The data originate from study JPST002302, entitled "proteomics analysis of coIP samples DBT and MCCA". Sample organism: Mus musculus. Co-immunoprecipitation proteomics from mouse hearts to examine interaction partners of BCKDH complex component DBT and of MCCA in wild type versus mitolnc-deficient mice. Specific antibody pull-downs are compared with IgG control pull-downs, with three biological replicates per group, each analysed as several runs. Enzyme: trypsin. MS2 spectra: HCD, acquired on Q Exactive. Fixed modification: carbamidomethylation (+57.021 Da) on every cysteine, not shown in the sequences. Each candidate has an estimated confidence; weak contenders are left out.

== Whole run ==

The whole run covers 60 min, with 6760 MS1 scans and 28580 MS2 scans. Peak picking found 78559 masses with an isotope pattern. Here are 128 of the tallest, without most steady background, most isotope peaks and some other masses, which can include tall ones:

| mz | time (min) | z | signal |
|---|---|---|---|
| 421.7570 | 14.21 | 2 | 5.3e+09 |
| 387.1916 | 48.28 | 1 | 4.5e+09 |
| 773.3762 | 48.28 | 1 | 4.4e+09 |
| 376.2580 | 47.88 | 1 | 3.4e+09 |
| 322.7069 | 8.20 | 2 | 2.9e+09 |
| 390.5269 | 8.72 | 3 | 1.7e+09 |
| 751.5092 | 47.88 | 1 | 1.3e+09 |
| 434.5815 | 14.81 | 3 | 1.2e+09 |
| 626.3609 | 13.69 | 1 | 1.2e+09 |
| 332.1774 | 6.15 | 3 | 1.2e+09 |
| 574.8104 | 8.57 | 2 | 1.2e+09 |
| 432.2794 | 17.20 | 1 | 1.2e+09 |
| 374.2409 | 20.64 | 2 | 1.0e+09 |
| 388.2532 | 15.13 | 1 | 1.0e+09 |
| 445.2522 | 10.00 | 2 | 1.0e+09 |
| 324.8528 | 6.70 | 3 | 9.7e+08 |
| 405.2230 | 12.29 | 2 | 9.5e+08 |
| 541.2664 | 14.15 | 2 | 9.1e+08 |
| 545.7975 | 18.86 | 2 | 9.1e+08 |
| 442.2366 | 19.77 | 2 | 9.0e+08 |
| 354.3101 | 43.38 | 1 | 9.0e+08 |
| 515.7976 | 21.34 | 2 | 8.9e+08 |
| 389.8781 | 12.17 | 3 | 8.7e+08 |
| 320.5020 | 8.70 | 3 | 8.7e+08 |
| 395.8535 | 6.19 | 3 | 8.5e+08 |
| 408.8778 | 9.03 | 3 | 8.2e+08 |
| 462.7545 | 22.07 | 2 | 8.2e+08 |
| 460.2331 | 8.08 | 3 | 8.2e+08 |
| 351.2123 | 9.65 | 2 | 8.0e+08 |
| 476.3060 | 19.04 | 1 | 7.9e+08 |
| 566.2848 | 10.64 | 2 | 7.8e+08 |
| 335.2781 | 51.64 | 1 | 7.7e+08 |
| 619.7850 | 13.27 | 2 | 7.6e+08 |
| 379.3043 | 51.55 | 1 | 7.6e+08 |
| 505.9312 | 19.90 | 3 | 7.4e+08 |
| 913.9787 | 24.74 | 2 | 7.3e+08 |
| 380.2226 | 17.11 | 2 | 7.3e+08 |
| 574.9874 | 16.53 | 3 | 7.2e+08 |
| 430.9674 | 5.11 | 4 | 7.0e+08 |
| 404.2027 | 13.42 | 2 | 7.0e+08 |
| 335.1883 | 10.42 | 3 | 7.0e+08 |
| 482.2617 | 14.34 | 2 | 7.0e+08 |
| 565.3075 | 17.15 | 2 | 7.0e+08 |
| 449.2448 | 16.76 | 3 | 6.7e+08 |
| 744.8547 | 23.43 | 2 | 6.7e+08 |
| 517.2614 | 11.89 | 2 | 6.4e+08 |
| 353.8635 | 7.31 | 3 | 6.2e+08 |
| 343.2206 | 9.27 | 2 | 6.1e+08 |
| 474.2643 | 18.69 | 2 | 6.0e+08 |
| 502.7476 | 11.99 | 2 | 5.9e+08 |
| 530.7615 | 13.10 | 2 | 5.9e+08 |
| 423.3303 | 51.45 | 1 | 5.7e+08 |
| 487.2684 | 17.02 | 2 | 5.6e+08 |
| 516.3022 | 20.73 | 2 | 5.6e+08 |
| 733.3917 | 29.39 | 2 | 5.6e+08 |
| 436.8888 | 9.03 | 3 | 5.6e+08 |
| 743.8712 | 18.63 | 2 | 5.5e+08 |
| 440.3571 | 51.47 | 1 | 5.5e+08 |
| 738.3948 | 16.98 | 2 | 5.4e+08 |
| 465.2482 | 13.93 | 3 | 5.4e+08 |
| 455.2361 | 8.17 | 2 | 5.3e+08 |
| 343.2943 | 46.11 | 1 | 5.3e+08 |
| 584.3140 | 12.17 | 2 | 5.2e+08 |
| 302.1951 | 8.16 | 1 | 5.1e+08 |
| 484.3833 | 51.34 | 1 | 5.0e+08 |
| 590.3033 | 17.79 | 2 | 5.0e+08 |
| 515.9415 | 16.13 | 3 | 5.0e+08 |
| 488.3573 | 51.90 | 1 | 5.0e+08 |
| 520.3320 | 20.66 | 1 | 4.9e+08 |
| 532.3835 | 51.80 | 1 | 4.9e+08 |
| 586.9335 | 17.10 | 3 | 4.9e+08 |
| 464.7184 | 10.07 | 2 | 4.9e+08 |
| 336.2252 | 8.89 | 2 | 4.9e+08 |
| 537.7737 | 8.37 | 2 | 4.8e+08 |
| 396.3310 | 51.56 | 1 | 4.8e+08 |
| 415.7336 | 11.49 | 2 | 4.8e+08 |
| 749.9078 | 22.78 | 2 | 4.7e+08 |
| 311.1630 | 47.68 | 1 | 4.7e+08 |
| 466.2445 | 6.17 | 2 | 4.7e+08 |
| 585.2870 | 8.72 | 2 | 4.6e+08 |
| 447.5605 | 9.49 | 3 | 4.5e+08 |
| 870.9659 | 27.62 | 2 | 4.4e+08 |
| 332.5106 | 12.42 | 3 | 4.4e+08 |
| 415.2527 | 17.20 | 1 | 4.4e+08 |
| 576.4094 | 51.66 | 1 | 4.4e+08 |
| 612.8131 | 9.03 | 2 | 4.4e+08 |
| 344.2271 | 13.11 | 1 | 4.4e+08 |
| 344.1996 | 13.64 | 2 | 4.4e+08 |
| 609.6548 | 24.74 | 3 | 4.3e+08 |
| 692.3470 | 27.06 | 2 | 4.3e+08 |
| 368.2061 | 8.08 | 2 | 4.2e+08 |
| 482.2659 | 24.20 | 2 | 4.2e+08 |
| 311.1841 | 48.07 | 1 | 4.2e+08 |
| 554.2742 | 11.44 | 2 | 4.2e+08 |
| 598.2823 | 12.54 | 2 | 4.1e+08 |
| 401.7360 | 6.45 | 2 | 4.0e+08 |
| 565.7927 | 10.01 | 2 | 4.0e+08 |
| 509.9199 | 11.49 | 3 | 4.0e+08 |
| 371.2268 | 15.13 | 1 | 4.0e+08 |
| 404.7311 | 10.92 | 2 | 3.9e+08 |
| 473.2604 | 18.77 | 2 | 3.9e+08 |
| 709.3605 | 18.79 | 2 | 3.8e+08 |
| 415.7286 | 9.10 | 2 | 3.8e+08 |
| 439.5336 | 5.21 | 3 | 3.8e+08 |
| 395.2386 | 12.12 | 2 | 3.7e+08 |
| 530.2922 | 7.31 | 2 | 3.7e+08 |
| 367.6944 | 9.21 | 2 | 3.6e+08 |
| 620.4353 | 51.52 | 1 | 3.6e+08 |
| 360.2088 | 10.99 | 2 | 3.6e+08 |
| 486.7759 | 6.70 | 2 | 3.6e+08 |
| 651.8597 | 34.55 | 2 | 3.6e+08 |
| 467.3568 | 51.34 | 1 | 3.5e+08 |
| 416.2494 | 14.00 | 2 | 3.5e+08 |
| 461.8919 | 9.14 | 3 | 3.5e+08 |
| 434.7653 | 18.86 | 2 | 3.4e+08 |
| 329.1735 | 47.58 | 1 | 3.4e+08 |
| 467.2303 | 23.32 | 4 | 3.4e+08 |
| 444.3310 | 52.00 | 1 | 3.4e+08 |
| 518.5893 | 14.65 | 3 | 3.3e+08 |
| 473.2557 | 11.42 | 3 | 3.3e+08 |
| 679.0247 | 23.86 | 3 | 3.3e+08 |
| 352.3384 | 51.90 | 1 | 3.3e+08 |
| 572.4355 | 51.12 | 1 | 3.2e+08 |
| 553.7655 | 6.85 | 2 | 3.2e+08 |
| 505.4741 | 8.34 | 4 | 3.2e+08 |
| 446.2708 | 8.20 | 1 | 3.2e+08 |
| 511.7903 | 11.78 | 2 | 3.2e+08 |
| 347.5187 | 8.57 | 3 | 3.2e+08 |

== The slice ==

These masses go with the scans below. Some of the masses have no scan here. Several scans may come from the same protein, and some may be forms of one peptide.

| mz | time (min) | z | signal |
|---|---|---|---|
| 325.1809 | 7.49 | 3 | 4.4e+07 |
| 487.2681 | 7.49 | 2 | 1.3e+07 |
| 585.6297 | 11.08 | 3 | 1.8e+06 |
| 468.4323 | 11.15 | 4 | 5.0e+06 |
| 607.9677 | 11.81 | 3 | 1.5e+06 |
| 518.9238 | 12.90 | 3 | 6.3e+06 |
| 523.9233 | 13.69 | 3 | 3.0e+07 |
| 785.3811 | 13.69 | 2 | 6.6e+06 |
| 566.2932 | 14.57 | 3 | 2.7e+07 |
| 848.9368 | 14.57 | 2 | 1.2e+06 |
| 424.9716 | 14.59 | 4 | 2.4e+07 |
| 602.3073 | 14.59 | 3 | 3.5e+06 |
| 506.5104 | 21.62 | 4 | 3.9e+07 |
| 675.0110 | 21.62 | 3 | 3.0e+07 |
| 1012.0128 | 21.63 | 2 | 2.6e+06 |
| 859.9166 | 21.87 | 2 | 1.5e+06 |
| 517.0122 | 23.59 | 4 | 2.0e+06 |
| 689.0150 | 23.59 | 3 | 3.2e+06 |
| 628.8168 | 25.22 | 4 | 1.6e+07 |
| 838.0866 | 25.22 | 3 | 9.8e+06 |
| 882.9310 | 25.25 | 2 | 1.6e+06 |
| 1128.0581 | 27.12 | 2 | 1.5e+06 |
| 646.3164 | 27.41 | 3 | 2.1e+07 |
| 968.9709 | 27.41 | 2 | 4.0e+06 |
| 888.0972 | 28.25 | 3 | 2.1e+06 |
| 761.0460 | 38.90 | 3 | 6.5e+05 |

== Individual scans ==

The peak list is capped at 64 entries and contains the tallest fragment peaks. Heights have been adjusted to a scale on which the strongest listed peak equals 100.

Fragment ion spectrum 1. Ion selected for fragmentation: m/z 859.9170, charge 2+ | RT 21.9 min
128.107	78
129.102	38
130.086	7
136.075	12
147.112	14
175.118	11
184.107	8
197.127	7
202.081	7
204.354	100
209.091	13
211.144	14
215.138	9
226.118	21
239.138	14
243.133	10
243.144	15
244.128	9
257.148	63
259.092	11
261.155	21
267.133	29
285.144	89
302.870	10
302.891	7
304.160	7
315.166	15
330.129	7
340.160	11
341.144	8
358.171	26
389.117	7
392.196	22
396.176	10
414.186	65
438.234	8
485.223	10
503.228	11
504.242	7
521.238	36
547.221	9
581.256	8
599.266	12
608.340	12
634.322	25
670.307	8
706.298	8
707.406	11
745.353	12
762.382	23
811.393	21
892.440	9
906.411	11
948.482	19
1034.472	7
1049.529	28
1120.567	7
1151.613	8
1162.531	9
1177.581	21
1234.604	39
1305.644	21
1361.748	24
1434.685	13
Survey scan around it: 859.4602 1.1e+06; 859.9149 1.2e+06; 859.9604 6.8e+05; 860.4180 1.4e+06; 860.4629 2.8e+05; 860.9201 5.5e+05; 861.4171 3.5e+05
Peaks accounted for: y1 (147.112), y2 (261.155), y3 (392.196), y4 (521.238), y5 (634.322), y6 (762.382), y8 (948.482), y9 (1049.529), y10 (1120.567), y11 (1177.581), y12 (1234.604), y13 (1305.644), y14 (1434.685), b2 (285.144), b3 (414.186), b4 (485.223), b6 (599.266), b7 (670.307), y1-H2O (129.102), y1-NH3 (130.086), y2-H2O (243.144), y2-NH3 (244.128), y4-H2O (503.228), y6-NH3 (745.353), b2-H2O (267.133), b3-H2O (396.176), b6-H2O (581.256), a1 (128.107), a2 (257.148), internal-IE-CO (215.138), internal-IE (243.133), internal-EE (259.092), internal-SVQ (315.166), internal-EEA (330.129)
Putative peptide: (ac)-LEEAGGATSVQIEMNK (confidence 65%)

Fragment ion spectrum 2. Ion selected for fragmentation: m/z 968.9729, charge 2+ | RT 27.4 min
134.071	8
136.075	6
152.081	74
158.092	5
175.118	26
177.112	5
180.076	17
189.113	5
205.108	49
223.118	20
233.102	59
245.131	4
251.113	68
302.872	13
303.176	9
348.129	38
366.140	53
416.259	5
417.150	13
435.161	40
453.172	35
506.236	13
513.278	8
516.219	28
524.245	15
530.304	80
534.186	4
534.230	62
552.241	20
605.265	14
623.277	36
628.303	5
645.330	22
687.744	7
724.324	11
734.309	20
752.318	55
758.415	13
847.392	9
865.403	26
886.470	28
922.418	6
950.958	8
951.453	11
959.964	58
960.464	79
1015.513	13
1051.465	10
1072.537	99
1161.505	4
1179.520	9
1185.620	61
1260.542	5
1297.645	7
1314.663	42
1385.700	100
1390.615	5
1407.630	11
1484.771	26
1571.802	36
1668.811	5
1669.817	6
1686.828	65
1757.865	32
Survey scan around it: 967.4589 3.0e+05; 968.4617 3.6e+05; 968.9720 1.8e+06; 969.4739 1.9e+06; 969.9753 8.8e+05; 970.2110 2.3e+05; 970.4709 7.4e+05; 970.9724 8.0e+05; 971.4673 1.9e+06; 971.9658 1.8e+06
Peaks accounted for: y1 (175.118), y2 (303.176), y3 (416.259), y4 (530.304), y5 (645.330), y6 (758.415), y7 (886.470), y8 (1015.513), y9 (1072.537), y10 (1185.620), y11 (1314.663), y12 (1385.700), y13 (1484.771), y14 (1571.802), y15 (1686.828), y16 (1757.865), b1 (180.076), b2 (251.113), b3 (366.140), b4 (453.172), b5 (552.241), b6 (623.277), b7 (752.318), b8 (865.403), b9 (922.418), b10 (1051.465), b11 (1179.520), b13 (1407.630), y1-NH3 (158.092), y4-NH3 (513.278), y5-NH3 (628.303), y11-NH3 (1297.645), y15-H2O (1668.811), b2-H2O (233.102), b3-H2O (348.129), b4-H2O (435.161), b5-H2O (534.230), b6-H2O (605.265), b7-H2O (734.309), b8-H2O (847.392), b11-H2O (1161.505), b13-NH3 (1390.615), a1 (152.081), a2 (223.118), a5 (524.245), a7 (724.324), p-H2O^2 (959.964), p-NH3^2 (960.464), y15-H2O iso1 (1669.817)
Putative peptide: (ac)-HADSVAELGEQIDNLQR (confidence 90%)

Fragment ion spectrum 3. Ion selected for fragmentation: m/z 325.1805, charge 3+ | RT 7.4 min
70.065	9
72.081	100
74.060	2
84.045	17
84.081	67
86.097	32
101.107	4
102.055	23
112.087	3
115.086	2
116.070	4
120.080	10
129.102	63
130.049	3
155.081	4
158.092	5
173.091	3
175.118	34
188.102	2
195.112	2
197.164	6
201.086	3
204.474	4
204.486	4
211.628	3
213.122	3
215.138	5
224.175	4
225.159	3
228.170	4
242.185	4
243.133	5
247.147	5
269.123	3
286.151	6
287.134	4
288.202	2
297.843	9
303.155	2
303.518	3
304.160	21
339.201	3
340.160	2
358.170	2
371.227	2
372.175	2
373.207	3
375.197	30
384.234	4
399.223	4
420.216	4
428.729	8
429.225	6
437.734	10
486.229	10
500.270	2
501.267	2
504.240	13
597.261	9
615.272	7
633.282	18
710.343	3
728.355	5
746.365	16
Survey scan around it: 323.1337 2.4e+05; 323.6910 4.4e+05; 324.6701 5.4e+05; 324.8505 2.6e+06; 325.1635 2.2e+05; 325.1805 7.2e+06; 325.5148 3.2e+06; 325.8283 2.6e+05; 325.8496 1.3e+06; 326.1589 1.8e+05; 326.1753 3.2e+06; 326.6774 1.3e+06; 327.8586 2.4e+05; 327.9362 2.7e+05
Peaks accounted for: y1 (175.118), y2 (304.160), y3 (375.197), y3^2 (188.102), y4 (504.240), y5 (633.282), y6 (746.365), y7^2 (437.734), b2 (228.170), y1-NH3 (158.092), y2-H2O (286.151), y2-NH3 (287.134), y3-NH3 (358.170), y4-H2O (486.229), y5-H2O (615.272), y6-H2O (728.355), y7-H2O^2 (428.729), y7-NH3^2 (429.225), internal-EA-CO (173.091), internal-EA (201.086), internal-LE-CO (215.138), internal-KL (242.185), internal-LE (243.133), internal-KLE (371.227), internal-LEE (372.175), internal-KLEE (500.270), immonium V (72.081), immonium E-H2O (84.045), immonium K-NH3 (84.081), immonium L/I (86.097), immonium K (101.107), immonium E (102.055), immonium R-NH3 (112.087)
Putative peptide: VKLEEAQ(deam)R (confidence 99%)

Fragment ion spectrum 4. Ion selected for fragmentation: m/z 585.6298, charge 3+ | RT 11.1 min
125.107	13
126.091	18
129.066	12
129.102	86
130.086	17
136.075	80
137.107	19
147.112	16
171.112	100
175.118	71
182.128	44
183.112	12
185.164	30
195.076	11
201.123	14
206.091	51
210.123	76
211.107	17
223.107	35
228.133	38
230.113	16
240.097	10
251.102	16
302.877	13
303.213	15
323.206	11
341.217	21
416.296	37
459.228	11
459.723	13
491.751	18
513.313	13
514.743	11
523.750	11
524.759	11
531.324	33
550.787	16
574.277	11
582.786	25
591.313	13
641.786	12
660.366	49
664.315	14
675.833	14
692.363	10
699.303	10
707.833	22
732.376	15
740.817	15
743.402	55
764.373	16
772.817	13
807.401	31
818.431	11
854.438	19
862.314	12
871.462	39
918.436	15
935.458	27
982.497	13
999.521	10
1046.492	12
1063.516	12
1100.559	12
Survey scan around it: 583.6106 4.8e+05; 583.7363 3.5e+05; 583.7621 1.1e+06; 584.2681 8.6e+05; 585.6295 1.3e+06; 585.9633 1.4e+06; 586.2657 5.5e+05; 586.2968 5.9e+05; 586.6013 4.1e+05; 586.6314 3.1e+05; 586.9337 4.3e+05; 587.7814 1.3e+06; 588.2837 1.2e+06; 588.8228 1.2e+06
Peaks accounted for: y1 (175.118), y2 (303.213), y3 (416.296), y4 (531.324), y5 (660.366), y6 (807.401), y7 (935.458), y8 (1063.516), y9^2 (582.786), y10^2 (664.315), y11^2 (707.833), y12^2 (764.373), b2 (228.133), b3 (341.217), b3^2 (171.112), b5 (591.313), b6 (692.363), y4-H2O (513.313), y6-CH4SO (743.402), y7-CH4SO (871.462), y7-NH3 (918.436), y7-H2O^2 (459.228), y7-NH3^2 (459.723), y8-CH4SO (999.521), y8-NH3 (1046.492), y8-NH3^2 (523.750), y9-CH4SO (1100.559), y9-CH4SO^2 (550.787), y11-CH4SO^2 (675.833), y12-CH4SO^2 (732.376), b2-H2O (210.123), b2-NH3 (211.107), b3-H2O (323.206), internal-LS-H2O (183.112), internal-LS (201.123), internal-SY-CO (223.107), internal-TQ (230.113), internal-SY (251.102), immonium Y (136.075)
Putative peptide: (ac)-GKLSYTQQM(ox)EDLKR (confidence 90%)

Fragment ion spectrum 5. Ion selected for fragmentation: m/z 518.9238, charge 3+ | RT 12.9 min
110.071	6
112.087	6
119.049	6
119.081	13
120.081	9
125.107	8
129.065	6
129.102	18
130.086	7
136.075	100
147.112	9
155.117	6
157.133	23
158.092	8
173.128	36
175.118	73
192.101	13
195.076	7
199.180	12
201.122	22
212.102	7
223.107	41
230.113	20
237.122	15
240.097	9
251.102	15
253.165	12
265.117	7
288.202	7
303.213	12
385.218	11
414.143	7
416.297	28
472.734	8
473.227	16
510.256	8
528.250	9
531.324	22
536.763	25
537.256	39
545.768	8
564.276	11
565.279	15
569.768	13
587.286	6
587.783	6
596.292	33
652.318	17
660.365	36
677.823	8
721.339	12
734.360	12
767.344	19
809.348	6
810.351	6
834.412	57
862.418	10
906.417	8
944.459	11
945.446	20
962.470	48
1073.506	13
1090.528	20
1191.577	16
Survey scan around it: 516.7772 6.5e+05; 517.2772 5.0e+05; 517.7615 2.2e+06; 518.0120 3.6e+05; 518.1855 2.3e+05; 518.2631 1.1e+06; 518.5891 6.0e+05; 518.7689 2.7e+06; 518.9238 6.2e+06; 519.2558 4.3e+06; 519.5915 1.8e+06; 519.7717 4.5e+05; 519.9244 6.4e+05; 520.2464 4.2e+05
Peaks accounted for: nothing assigned
Putative peptide: none found

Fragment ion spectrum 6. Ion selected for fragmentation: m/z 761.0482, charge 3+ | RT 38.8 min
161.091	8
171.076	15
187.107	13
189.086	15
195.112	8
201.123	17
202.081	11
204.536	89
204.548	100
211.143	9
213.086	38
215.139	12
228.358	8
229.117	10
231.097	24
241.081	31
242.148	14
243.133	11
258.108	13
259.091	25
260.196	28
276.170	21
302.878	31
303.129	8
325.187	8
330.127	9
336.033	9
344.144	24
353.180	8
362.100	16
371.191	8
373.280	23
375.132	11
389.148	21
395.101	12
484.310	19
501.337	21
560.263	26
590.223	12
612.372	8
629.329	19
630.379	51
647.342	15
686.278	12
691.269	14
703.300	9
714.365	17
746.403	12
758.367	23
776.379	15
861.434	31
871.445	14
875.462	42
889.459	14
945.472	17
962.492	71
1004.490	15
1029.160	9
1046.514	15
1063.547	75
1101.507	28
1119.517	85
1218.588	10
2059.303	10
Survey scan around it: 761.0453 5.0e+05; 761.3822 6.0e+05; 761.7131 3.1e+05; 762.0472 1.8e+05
Peaks accounted for: y2 (260.196), y3 (373.280), y4 (501.337), y5 (630.379), y7 (875.462), y8 (962.492), y9 (1063.547), b2 (259.091), b5 (647.342), b6 (776.379), b7 (889.459), b8 (1004.490), b9 (1119.517), b9^2 (560.263), b10 (1218.588), y4-NH3 (484.310), y5-H2O (612.372), y8-NH3 (945.472), y9-NH3 (1046.514), b2-H2O (241.081), b5-H2O (629.329), b6-H2O (758.367), b7-H2O (871.445), b9-H2O (1101.507), a2 (231.097), internal-TS-CO (161.091), internal-TS-H2O (171.076), internal-TS (189.086), internal-VT (201.123), internal-SN (202.081), internal-LE-CO (215.139), internal-LD (229.117), internal-QI (242.148), internal-LE (243.133), internal-EQ (258.108), internal-FK (276.170), internal-TSN (303.129), internal-DDV (330.127), internal-LDD (344.144), internal-EQI-H2O (353.180), internal-EQI (371.191), internal-NME (375.132), internal-MEQ (389.148)
Putative peptide: (ac)-SEFKLELDDVTSNMEQIIK (confidence 85%)

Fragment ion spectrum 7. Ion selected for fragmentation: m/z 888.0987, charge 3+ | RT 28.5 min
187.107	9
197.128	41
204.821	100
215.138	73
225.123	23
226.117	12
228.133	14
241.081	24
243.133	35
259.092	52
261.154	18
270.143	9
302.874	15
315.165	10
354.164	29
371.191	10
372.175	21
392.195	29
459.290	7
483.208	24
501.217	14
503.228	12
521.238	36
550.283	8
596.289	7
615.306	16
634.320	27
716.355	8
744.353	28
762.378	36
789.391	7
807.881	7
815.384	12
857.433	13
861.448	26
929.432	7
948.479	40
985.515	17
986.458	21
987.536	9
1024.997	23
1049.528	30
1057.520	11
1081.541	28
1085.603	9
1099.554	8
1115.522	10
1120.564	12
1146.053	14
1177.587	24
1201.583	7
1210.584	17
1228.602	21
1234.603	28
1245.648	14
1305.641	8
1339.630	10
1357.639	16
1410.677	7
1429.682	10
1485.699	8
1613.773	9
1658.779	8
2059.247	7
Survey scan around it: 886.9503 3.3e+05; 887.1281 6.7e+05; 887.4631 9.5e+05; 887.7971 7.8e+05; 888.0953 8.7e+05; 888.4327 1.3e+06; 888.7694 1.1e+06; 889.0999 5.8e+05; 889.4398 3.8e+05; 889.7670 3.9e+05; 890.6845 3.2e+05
Peaks accounted for: y2 (261.154), y3 (392.195), y4 (521.238), y5 (634.320), y6 (762.378), y7 (861.448), y8 (948.479), y9 (1049.528), y10 (1120.564), y11 (1177.587), y12 (1234.603), y13 (1305.641), y19^2 (1024.997), y20^2 (1081.541), y21^2 (1146.053), y22^2 (1210.584), b2 (243.133), b3 (372.175), b4 (501.217), b9 (1099.554), b9^2 (550.283), b10 (1228.602), b11 (1357.639), b13 (1485.699), b15 (1613.773), y4-H2O (503.228), b2-H2O (225.123), b3-H2O (354.164), b4-H2O (483.208), b5-H2O (596.289), b11-H2O (1339.630), b12-H2O (1410.677), a2 (215.138), internal-SV (187.107), internal-VQ (228.133), internal-EE-H2O (241.081), internal-EE (259.092), internal-SVQ (315.165), internal-QIE (371.191)
Putative peptide: ELEEISERLEEAGGATSVQIEMNK (confidence 99%)

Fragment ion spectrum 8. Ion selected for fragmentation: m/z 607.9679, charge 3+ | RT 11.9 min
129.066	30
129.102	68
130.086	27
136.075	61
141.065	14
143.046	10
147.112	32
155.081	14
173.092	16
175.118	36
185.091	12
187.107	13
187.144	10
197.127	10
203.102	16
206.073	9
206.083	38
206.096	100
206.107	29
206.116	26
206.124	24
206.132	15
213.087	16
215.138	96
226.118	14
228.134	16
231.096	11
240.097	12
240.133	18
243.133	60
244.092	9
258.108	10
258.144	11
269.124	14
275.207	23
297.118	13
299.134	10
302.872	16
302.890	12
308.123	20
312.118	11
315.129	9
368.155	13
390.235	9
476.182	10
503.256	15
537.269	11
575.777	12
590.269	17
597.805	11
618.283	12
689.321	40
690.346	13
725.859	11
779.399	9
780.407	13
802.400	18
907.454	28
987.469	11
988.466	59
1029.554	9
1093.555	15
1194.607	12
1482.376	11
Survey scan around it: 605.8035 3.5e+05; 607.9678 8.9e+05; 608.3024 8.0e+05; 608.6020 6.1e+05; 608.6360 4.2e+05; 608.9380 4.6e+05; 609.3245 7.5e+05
Peaks accounted for: y1 (147.112), y2 (275.207), y3 (390.235), y4 (537.269), y6 (779.399), y7 (907.454), y9 (1093.555), y10 (1194.607), y10^2 (597.805), y13^2 (690.346), y14^2 (725.859), b2 (243.133), y1-H2O (129.102), y1-NH3 (130.086), y3-NH3^2 (187.107), y9-CH4SO (1029.554), a2 (215.138), internal-EAG-H2O (240.097), internal-EAG (258.108), internal-EAGG (315.129)
Putative peptide: LEEAGGATSVQIEM(ox)N(deam)KK (confidence 99%)

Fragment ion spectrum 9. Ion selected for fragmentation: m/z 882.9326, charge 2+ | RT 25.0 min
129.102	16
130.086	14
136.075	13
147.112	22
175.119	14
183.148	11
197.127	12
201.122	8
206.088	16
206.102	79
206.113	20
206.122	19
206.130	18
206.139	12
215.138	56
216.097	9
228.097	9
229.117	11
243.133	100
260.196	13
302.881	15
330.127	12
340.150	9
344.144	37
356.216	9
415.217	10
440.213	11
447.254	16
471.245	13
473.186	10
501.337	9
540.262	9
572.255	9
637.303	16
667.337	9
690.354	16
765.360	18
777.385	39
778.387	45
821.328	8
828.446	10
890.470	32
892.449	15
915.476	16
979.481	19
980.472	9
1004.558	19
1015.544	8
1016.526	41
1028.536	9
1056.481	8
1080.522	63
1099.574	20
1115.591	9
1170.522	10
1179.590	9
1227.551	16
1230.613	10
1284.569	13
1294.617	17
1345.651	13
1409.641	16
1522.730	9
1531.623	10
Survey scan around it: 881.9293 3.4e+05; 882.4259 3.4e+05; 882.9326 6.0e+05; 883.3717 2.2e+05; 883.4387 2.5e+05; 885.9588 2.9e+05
Peaks accounted for: y1 (147.112), y2 (260.196), y4 (501.337), y7 (892.449), y8 (979.481), y9 (1080.522), y10 (1179.590), y11 (1294.617), y12 (1409.641), y13 (1522.730), b2 (243.133), b3 (356.216), b4 (471.245), y1-H2O (129.102), y1-NH3 (130.086), y7-CH4SO (828.446), y8-CH4SO (915.476), y9-CH4SO (1016.526), y10-CH4SO (1115.591), y11-CH4SO (1230.613), y12-CH4SO (1345.651), b6-H2O (667.337), a2 (215.138), internal-DDV (330.127), internal-LDD (344.144), internal-ELDD (473.186)
Putative peptide: LELDDVTSN(deam)M(ox)EQIIK (confidence 90%) / LELDDVTSNM(ox)EQ(deam)IIK (confidence 5%)

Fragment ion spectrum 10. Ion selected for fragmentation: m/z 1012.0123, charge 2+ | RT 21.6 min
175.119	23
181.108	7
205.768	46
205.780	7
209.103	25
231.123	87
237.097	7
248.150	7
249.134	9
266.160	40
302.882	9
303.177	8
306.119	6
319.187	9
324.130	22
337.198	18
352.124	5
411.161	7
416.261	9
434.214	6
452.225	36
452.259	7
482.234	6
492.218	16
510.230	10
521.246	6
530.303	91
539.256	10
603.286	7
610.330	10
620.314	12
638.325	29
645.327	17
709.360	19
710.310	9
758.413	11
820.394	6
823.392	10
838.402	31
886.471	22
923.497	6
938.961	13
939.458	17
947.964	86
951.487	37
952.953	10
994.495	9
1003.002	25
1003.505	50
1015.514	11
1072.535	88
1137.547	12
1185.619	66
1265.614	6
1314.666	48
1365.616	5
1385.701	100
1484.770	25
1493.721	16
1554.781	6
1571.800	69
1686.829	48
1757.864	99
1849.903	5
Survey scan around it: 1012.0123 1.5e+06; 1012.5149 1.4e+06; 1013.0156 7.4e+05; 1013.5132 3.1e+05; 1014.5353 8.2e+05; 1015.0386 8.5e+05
Compared with scan 2, the neutral mass is about 86.08 Da heavier. Recurring here: scan 2's y9, y10, y11, y12, y13, y14, y15 and y16. Moved by the same mass: scan 2's b1 to 266.160 (b2 here), b2 to 337.198 (b3 here), b3 to 452.225 (b4 here), b4 to 539.256 (b5 here), b5 to 638.325 (b6 here).
Peaks accounted for: y1 (175.119), y2 (303.177), y3 (416.261), y4 (530.303), y5 (645.327), y6 (758.413), y7 (886.471), y8 (1015.514), y9 (1072.535), y10 (1185.619), y11 (1314.666), y12 (1385.701), y13 (1484.770), y14 (1571.800), y15 (1686.829), y16 (1757.864), y17^2 (947.964), b2 (266.160), b3 (337.198), b4 (452.225), b5 (539.256), b6 (638.325), b7 (709.360), b8 (838.402), b9 (951.487), b11 (1137.547), b12 (1265.614), b14 (1493.721), y14-NH3 (1554.781), y17-H2O^2 (938.961), y17-NH3^2 (939.458), b2-H2O (248.150), b2-NH3 (249.134), b3-H2O (319.187), b4-H2O (434.214), b5-H2O (521.246), b6-H2O (620.314), b8-H2O (820.394), a6 (610.330), a9 (923.497), p-H2O^2 (1003.002), p-NH3^2 (1003.505), internal-HA-CO (181.108), internal-HA (209.103), internal-HAD (324.130), internal-HADS (411.161)
Putative peptide: KHADSVAELGEQIDNLQR (confidence 99%)

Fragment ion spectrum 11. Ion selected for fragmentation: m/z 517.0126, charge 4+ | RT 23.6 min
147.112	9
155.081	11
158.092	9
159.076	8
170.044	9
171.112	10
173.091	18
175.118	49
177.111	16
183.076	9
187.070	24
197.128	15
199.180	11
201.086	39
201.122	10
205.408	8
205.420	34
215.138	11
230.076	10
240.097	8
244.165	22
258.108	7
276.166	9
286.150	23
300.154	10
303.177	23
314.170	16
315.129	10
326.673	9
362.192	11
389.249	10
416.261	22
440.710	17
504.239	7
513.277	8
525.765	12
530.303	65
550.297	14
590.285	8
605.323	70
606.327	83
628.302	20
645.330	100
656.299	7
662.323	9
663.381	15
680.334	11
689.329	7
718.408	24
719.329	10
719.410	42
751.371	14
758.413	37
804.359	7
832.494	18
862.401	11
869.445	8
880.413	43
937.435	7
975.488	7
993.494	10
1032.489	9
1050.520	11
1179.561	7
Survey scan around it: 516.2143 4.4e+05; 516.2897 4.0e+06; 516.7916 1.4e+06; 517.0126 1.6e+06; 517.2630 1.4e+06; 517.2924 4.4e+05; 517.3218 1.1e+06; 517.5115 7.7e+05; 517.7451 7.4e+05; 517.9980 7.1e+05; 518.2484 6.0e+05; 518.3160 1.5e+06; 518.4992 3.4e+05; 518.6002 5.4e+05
Relative to scan 10, the neutral mass is about 42.01 Da heavier. The peaks in common include scan 10's y1, y2, y3, y4, y5 and y6. Shifted by that mass: that scan's b6 to 680.334, b7 to 751.371, b8 to 880.413, b9 to 993.494, b11 to 1179.561.
Peaks accounted for: y1 (175.118), y2 (303.177), y3 (416.261), y4 (530.303), y5 (645.330), y6 (758.413), b1 (171.112), b6 (680.334), b7 (751.371), b8 (880.413), b8^2 (440.710), b9 (993.494), b10 (1050.520), b10^2 (525.765), b11 (1179.561), b11^2 (590.285), y1-NH3 (158.092), y2-NH3 (286.150), y4-NH3 (513.277), y5-NH3 (628.302), y7-NH3 (869.445), b6-H2O (662.323), b8-H2O (862.401), b9-H2O (975.488), internal-AD-CO (159.076), internal-AE-CO (173.091), internal-AE-H2O (183.076), internal-AD (187.070), internal-AE (201.086), internal-DN (230.076), internal-EQ-H2O (240.097), internal-EQ (258.108), internal-VAE (300.154), internal-AEL (314.170), internal-GEQ (315.129)
Putative peptide: (ac)-KHADSVAELGEQIDNLQR (confidence 85%)

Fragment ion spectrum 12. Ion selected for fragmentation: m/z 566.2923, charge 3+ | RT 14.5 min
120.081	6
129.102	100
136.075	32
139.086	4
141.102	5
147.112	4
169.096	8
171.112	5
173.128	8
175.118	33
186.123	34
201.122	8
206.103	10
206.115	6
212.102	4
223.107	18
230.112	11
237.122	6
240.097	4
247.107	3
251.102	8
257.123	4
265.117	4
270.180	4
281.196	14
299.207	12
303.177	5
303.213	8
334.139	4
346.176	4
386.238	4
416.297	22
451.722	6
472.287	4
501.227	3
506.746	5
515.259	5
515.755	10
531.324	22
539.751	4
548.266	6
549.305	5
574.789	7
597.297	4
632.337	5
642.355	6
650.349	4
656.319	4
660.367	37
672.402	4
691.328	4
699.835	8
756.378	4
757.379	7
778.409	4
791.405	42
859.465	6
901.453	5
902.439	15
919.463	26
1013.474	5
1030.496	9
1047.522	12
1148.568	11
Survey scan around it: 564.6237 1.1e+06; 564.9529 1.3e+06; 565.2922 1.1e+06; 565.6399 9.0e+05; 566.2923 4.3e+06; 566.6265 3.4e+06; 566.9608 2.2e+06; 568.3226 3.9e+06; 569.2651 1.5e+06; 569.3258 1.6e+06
Relative to scan 4, this peptide measures about 58.01 Da lighter. The peaks in common include that scan's y1, y2, y3, y4 and y5.
Peaks accounted for: y1 (175.118), y2 (303.213), y3 (416.297), y4 (531.324), y5 (660.367), y6 (791.405), y7 (919.463), y8 (1047.522), y9 (1148.568), y9^2 (574.789), y10^2 (656.319), y11^2 (699.835), y12^2 (756.378), b2 (186.123), b3 (299.207), b4 (386.238), b5 (549.305), b6 (650.349), b7 (778.409), y5-H2O (642.355), y7-H2O (901.453), y7-NH3 (902.439), y7-NH3^2 (451.722), y8-NH3 (1030.496), y8-H2O^2 (515.259), y8-NH3^2 (515.755), y11-NH3^2 (691.328), b2-NH3 (169.096), b3-H2O (281.196), b3-H2O^2 (141.102), b6-H2O (632.337), internal-LS-CO (173.128), internal-LS (201.122), internal-TQ-H2O (212.102), internal-SY-CO (223.107), internal-TQ (230.112), internal-YT-CO (237.122), internal-YT-H2O (247.107), internal-SY (251.102), internal-QQ (257.123), internal-YT (265.117), immonium Y (136.075)
Putative peptide: GKLSYTQQMEDLKR (confidence 99%)

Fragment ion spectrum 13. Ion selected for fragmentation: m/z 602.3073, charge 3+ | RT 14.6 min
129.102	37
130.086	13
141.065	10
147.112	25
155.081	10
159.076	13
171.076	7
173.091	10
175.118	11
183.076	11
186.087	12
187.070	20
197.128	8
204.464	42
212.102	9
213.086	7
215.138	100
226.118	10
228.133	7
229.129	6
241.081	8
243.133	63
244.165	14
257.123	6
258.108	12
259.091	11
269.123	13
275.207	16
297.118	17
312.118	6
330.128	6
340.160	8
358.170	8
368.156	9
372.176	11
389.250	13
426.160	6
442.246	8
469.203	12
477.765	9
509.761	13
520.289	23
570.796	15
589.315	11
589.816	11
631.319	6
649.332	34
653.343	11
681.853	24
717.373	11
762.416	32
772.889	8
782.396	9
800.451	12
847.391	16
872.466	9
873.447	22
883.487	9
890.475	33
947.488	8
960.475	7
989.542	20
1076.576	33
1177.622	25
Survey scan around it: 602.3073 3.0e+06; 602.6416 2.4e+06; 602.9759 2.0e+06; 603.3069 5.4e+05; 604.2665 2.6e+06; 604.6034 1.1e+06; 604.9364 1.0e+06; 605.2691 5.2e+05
Relative to scan 8, this peptide measures about 16.98 Da lighter. Shared peaks include scan 8's b2, y1 and y2. Shifted by that mass: scan 8's y4 to 520.289, y6 to 762.416, y7 to 890.475, y9 to 1076.576, y10 to 1177.622.
Peaks accounted for: y1 (147.112), y2 (275.207), y3 (389.250), y4 (520.289), y5 (649.332), y6 (762.416), y7 (890.475), y8 (989.542), y9 (1076.576), y10 (1177.622), y10^2 (589.315), y12^2 (653.343), y13^2 (681.853), y14^2 (717.373), b2 (243.133), b3 (372.176), y1-H2O (129.102), y1-NH3 (130.086), y5-H2O (631.319), y7-H2O (872.466), y7-NH3 (873.447), y15-H2O^2 (772.889), a2 (215.138), internal-AT-H2O (155.081), internal-AT (173.091), internal-AGG (186.087), internal-VQ (228.133), internal-EE-H2O (241.081), internal-AGGA (257.123), internal-EAG (258.108), internal-EE (259.091), internal-EEA-H2O (312.118), internal-EEA (330.128), y10^2 iso1 (589.816)
Putative peptide: LEEAGGATSVQIEMNKK (confidence 99%)

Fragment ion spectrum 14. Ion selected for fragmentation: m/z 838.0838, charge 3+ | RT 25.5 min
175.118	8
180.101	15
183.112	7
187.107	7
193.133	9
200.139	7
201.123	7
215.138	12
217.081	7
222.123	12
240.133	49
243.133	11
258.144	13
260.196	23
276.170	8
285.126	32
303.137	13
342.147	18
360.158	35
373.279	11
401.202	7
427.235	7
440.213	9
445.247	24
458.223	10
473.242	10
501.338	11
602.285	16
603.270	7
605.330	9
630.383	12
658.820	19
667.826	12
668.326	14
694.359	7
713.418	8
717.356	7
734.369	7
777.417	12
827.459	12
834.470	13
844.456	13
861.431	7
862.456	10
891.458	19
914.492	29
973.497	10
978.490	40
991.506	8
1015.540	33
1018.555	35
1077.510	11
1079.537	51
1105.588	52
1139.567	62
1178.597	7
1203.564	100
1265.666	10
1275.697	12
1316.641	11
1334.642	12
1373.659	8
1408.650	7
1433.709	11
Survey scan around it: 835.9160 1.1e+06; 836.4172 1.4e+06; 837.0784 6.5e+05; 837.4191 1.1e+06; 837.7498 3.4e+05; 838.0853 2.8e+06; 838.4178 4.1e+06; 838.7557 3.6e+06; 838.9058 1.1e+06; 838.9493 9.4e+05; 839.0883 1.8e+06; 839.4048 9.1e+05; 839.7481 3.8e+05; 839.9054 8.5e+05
Relative to scan 6, this peptide measures about 231.11 Da heavier. The peaks in common include scan 6's y2, y3, y4 and y5.
Peaks accounted for: y2 (260.196), y3 (373.279), y4 (501.338), y5 (630.383), y6 (777.417), y7 (891.458), y8 (978.490), y9 (1079.537), y10 (1178.597), y12 (1408.650), b2 (258.144), b8 (991.506), b11 (1334.642), b11^2 (667.826), b12 (1433.709), b12^2 (717.356), y6-CH4SO (713.418), y7-CH4SO (827.459), y8-CH4SO (914.492), y9-CH4SO (1015.540), b2-H2O (240.133), b5-H2O (603.270), b7-H2O (844.456), b8-H2O (973.497), b11-H2O (1316.641), b11-H2O^2 (658.820), b11^2 iso1 (668.326)
Putative peptide: EKSEFKLELDDVTSNM(ox)EQIIK (confidence 99%)

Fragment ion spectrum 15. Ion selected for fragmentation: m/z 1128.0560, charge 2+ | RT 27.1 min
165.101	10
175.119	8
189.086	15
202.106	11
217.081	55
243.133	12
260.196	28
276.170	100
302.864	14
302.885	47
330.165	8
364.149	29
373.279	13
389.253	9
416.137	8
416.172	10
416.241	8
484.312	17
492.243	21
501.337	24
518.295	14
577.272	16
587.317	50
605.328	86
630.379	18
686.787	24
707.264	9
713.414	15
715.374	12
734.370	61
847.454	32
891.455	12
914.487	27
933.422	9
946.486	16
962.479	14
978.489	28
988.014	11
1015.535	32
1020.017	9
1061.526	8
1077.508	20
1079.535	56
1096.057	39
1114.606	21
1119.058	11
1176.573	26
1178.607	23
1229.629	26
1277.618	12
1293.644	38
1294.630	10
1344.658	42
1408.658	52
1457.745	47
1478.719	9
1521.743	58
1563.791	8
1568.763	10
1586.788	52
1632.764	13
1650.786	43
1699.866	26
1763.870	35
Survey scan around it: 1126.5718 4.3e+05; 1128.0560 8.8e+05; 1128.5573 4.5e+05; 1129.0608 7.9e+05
Compared with scan 14, this peptide measures about 257.13 Da lighter. Shared peaks include that scan's y3, y4, y5, y7, y8, y9, y10 and y12. Moved by the same mass: scan 14's b8 to 734.370 (b6 here), b11 to 1077.508 (b9 here), b12 to 1176.573 (b10 here).
Peaks accounted for: y2 (260.196), y3 (373.279), y4 (501.337), y5 (630.379), y7 (891.455), y8 (978.489), y9 (1079.535), y10 (1178.607), y12 (1408.658), y13 (1521.743), y14 (1650.786), y15 (1763.870), y16^2 (946.486), y17^2 (1020.017), b2 (217.081), b3 (364.149), b4 (492.243), b5 (605.328), b6 (734.370), b7 (847.454), b8 (962.479), b9 (1077.508), b10 (1176.573), b11 (1277.618), y4-NH3 (484.312), y6-CH4SO (713.414), y8-CH4SO (914.487), y9-CH4SO (1015.535), y9-H2O (1061.526), y10-CH4SO (1114.606), y11-CH4SO (1229.629), y12-CH4SO (1344.658), y13-CH4SO (1457.745), y14-CH4SO (1586.788), y14-H2O (1632.764), y15-CH4SO (1699.866), y17-CH4SO^2 (988.014), b5-H2O (587.317), a2 (189.086), p-CH4SO^2 (1096.057), p-H2O^2 (1119.058), internal-LE (243.133), internal-FK (276.170), internal-FKL (389.253), internal-EFKL (518.295)
Putative peptide: SEFKLELDDVTSNM(ox)EQIIK (confidence 99%)

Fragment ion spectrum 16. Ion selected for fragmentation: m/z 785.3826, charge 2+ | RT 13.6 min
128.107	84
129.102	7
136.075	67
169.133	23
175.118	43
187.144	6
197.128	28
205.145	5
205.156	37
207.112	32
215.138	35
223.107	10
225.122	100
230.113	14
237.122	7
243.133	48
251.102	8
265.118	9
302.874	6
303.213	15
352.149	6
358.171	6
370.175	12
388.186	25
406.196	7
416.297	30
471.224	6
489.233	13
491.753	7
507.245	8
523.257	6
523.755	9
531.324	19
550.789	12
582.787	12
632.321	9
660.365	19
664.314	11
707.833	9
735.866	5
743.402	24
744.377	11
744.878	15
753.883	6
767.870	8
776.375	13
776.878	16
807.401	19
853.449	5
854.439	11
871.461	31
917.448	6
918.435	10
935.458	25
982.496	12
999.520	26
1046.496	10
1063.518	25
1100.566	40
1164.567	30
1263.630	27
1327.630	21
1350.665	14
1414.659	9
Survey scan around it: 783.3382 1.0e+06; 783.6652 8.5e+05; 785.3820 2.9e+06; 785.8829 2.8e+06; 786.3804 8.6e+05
Relative to scan 4, this peptide measures about 185.12 Da lighter. Shared peaks include scan 4's y4, y5, y6, y7, y8, y9^2, y10^2 and y11^2. Shifted by that mass: that scan's b5 to 406.196 (b3 here), b6 to 507.245 (b4 here).
Peaks accounted for: y1 (175.118), y2 (303.213), y3 (416.297), y4 (531.324), y5 (660.365), y6 (807.401), y7 (935.458), y8 (1063.518), y9 (1164.567), y9^2 (582.787), y10 (1327.630), y10^2 (664.314), y11 (1414.659), y11^2 (707.833), b2 (243.133), b3 (406.196), b4 (507.245), y6-CH4SO (743.402), y7-CH4SO (871.461), y7-H2O (917.448), y7-NH3 (918.435), y8-CH4SO (999.520), y8-NH3 (1046.496), y8-H2O^2 (523.257), y9-CH4SO (1100.566), y9-CH4SO^2 (550.789), y10-CH4SO (1263.630), y10-CH4SO^2 (632.321), y11-CH4SO (1350.665), b2-H2O (225.122), b3-H2O (388.186), b4-H2O (489.233), a1 (128.107), a2 (215.138), p-H2O^2 (776.375), internal-SY-CO (223.107), internal-TQ (230.113), internal-YT-CO (237.122), internal-SY (251.102), internal-YT (265.118), internal-SYT (352.149), internal-TQQ (358.171), immonium Y (136.075), p-H2O^2 iso1 (776.878)
Putative peptide: (ac)-LSYTQQM(ox)EDLKR (confidence 90%)

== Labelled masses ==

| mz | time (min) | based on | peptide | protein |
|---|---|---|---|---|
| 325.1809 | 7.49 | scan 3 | VKLEEAQ(deam)R | Myh6 |
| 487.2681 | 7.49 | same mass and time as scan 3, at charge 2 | VKLEEAQ(deam)R | Myh6 |
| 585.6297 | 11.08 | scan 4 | (ac)-GKLSYTQQM(ox)EDLKR | Myh6 |
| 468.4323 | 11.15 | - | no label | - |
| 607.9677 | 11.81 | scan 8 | LEEAGGATSVQIEM(ox)N(deam)KK | Myh6 (or a close relative) |
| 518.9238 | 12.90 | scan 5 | no label | - |
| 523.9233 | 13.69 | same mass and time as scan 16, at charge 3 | (ac)-LSYTQQM(ox)EDLKR | Myh6 |
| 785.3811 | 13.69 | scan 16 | (ac)-LSYTQQM(ox)EDLKR | Myh6 |
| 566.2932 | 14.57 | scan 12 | GKLSYTQQMEDLKR | Myh6 |
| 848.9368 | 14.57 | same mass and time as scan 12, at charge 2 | GKLSYTQQMEDLKR | Myh6 |
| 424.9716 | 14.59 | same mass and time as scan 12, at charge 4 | GKLSYTQQMEDLKR | Myh6 |
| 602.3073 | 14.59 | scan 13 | LEEAGGATSVQIEMNKK | Myh6 (or a close relative) |
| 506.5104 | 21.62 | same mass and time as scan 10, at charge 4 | KHADSVAELGEQIDNLQR | Myh6 (or a close relative) |
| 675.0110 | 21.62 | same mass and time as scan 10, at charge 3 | KHADSVAELGEQIDNLQR | Myh6 (or a close relative) |
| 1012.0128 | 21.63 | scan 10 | KHADSVAELGEQIDNLQR | Myh6 (or a close relative) |
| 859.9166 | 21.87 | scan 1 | (ac)-LEEAGGATSVQIEMNK (uncertain) | Myh6 (or a close relative), if the peptide is right |
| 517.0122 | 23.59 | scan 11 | (ac)-KHADSVAELGEQIDNLQR | Myh6 (or a close relative) |
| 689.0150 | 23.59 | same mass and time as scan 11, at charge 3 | (ac)-KHADSVAELGEQIDNLQR | Myh6 (or a close relative) |
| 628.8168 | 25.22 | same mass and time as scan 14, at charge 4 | EKSEFKLELDDVTSNM(ox)EQIIK | Myh6 (or a close relative) |
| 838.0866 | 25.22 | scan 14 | EKSEFKLELDDVTSNM(ox)EQIIK | Myh6 (or a close relative) |
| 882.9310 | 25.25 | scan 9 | LELDDVTSN(deam)M(ox)EQIIK (site uncertain) | Myh6 (or a close relative) |
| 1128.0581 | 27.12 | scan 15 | SEFKLELDDVTSNM(ox)EQIIK | Myh6 (or a close relative) |
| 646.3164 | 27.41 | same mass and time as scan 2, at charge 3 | (ac)-HADSVAELGEQIDNLQR | Myh6 (or a close relative) |
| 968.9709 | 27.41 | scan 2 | (ac)-HADSVAELGEQIDNLQR | Myh6 (or a close relative) |
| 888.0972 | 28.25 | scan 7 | ELEEISERLEEAGGATSVQIEMNK | Myh6 (or a close relative) |
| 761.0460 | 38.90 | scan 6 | (ac)-SEFKLELDDVTSNMEQIIK | Myh6 (or a close relative) |

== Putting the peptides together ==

- Scans 2, 3, 4, 6, 7, 8, 9, 10, 11, 12, 13, 14, 15 and 16: 10 peptides of Myosin-6 (Myh6, Q02566). These scans cover residues 1144-1168, 1197-1214, 1222-1242, 1263-1270 and 1306-1319 of its 1938 residues. 7 of the peptides could also come from a close relative. Scan 1 may belong here too.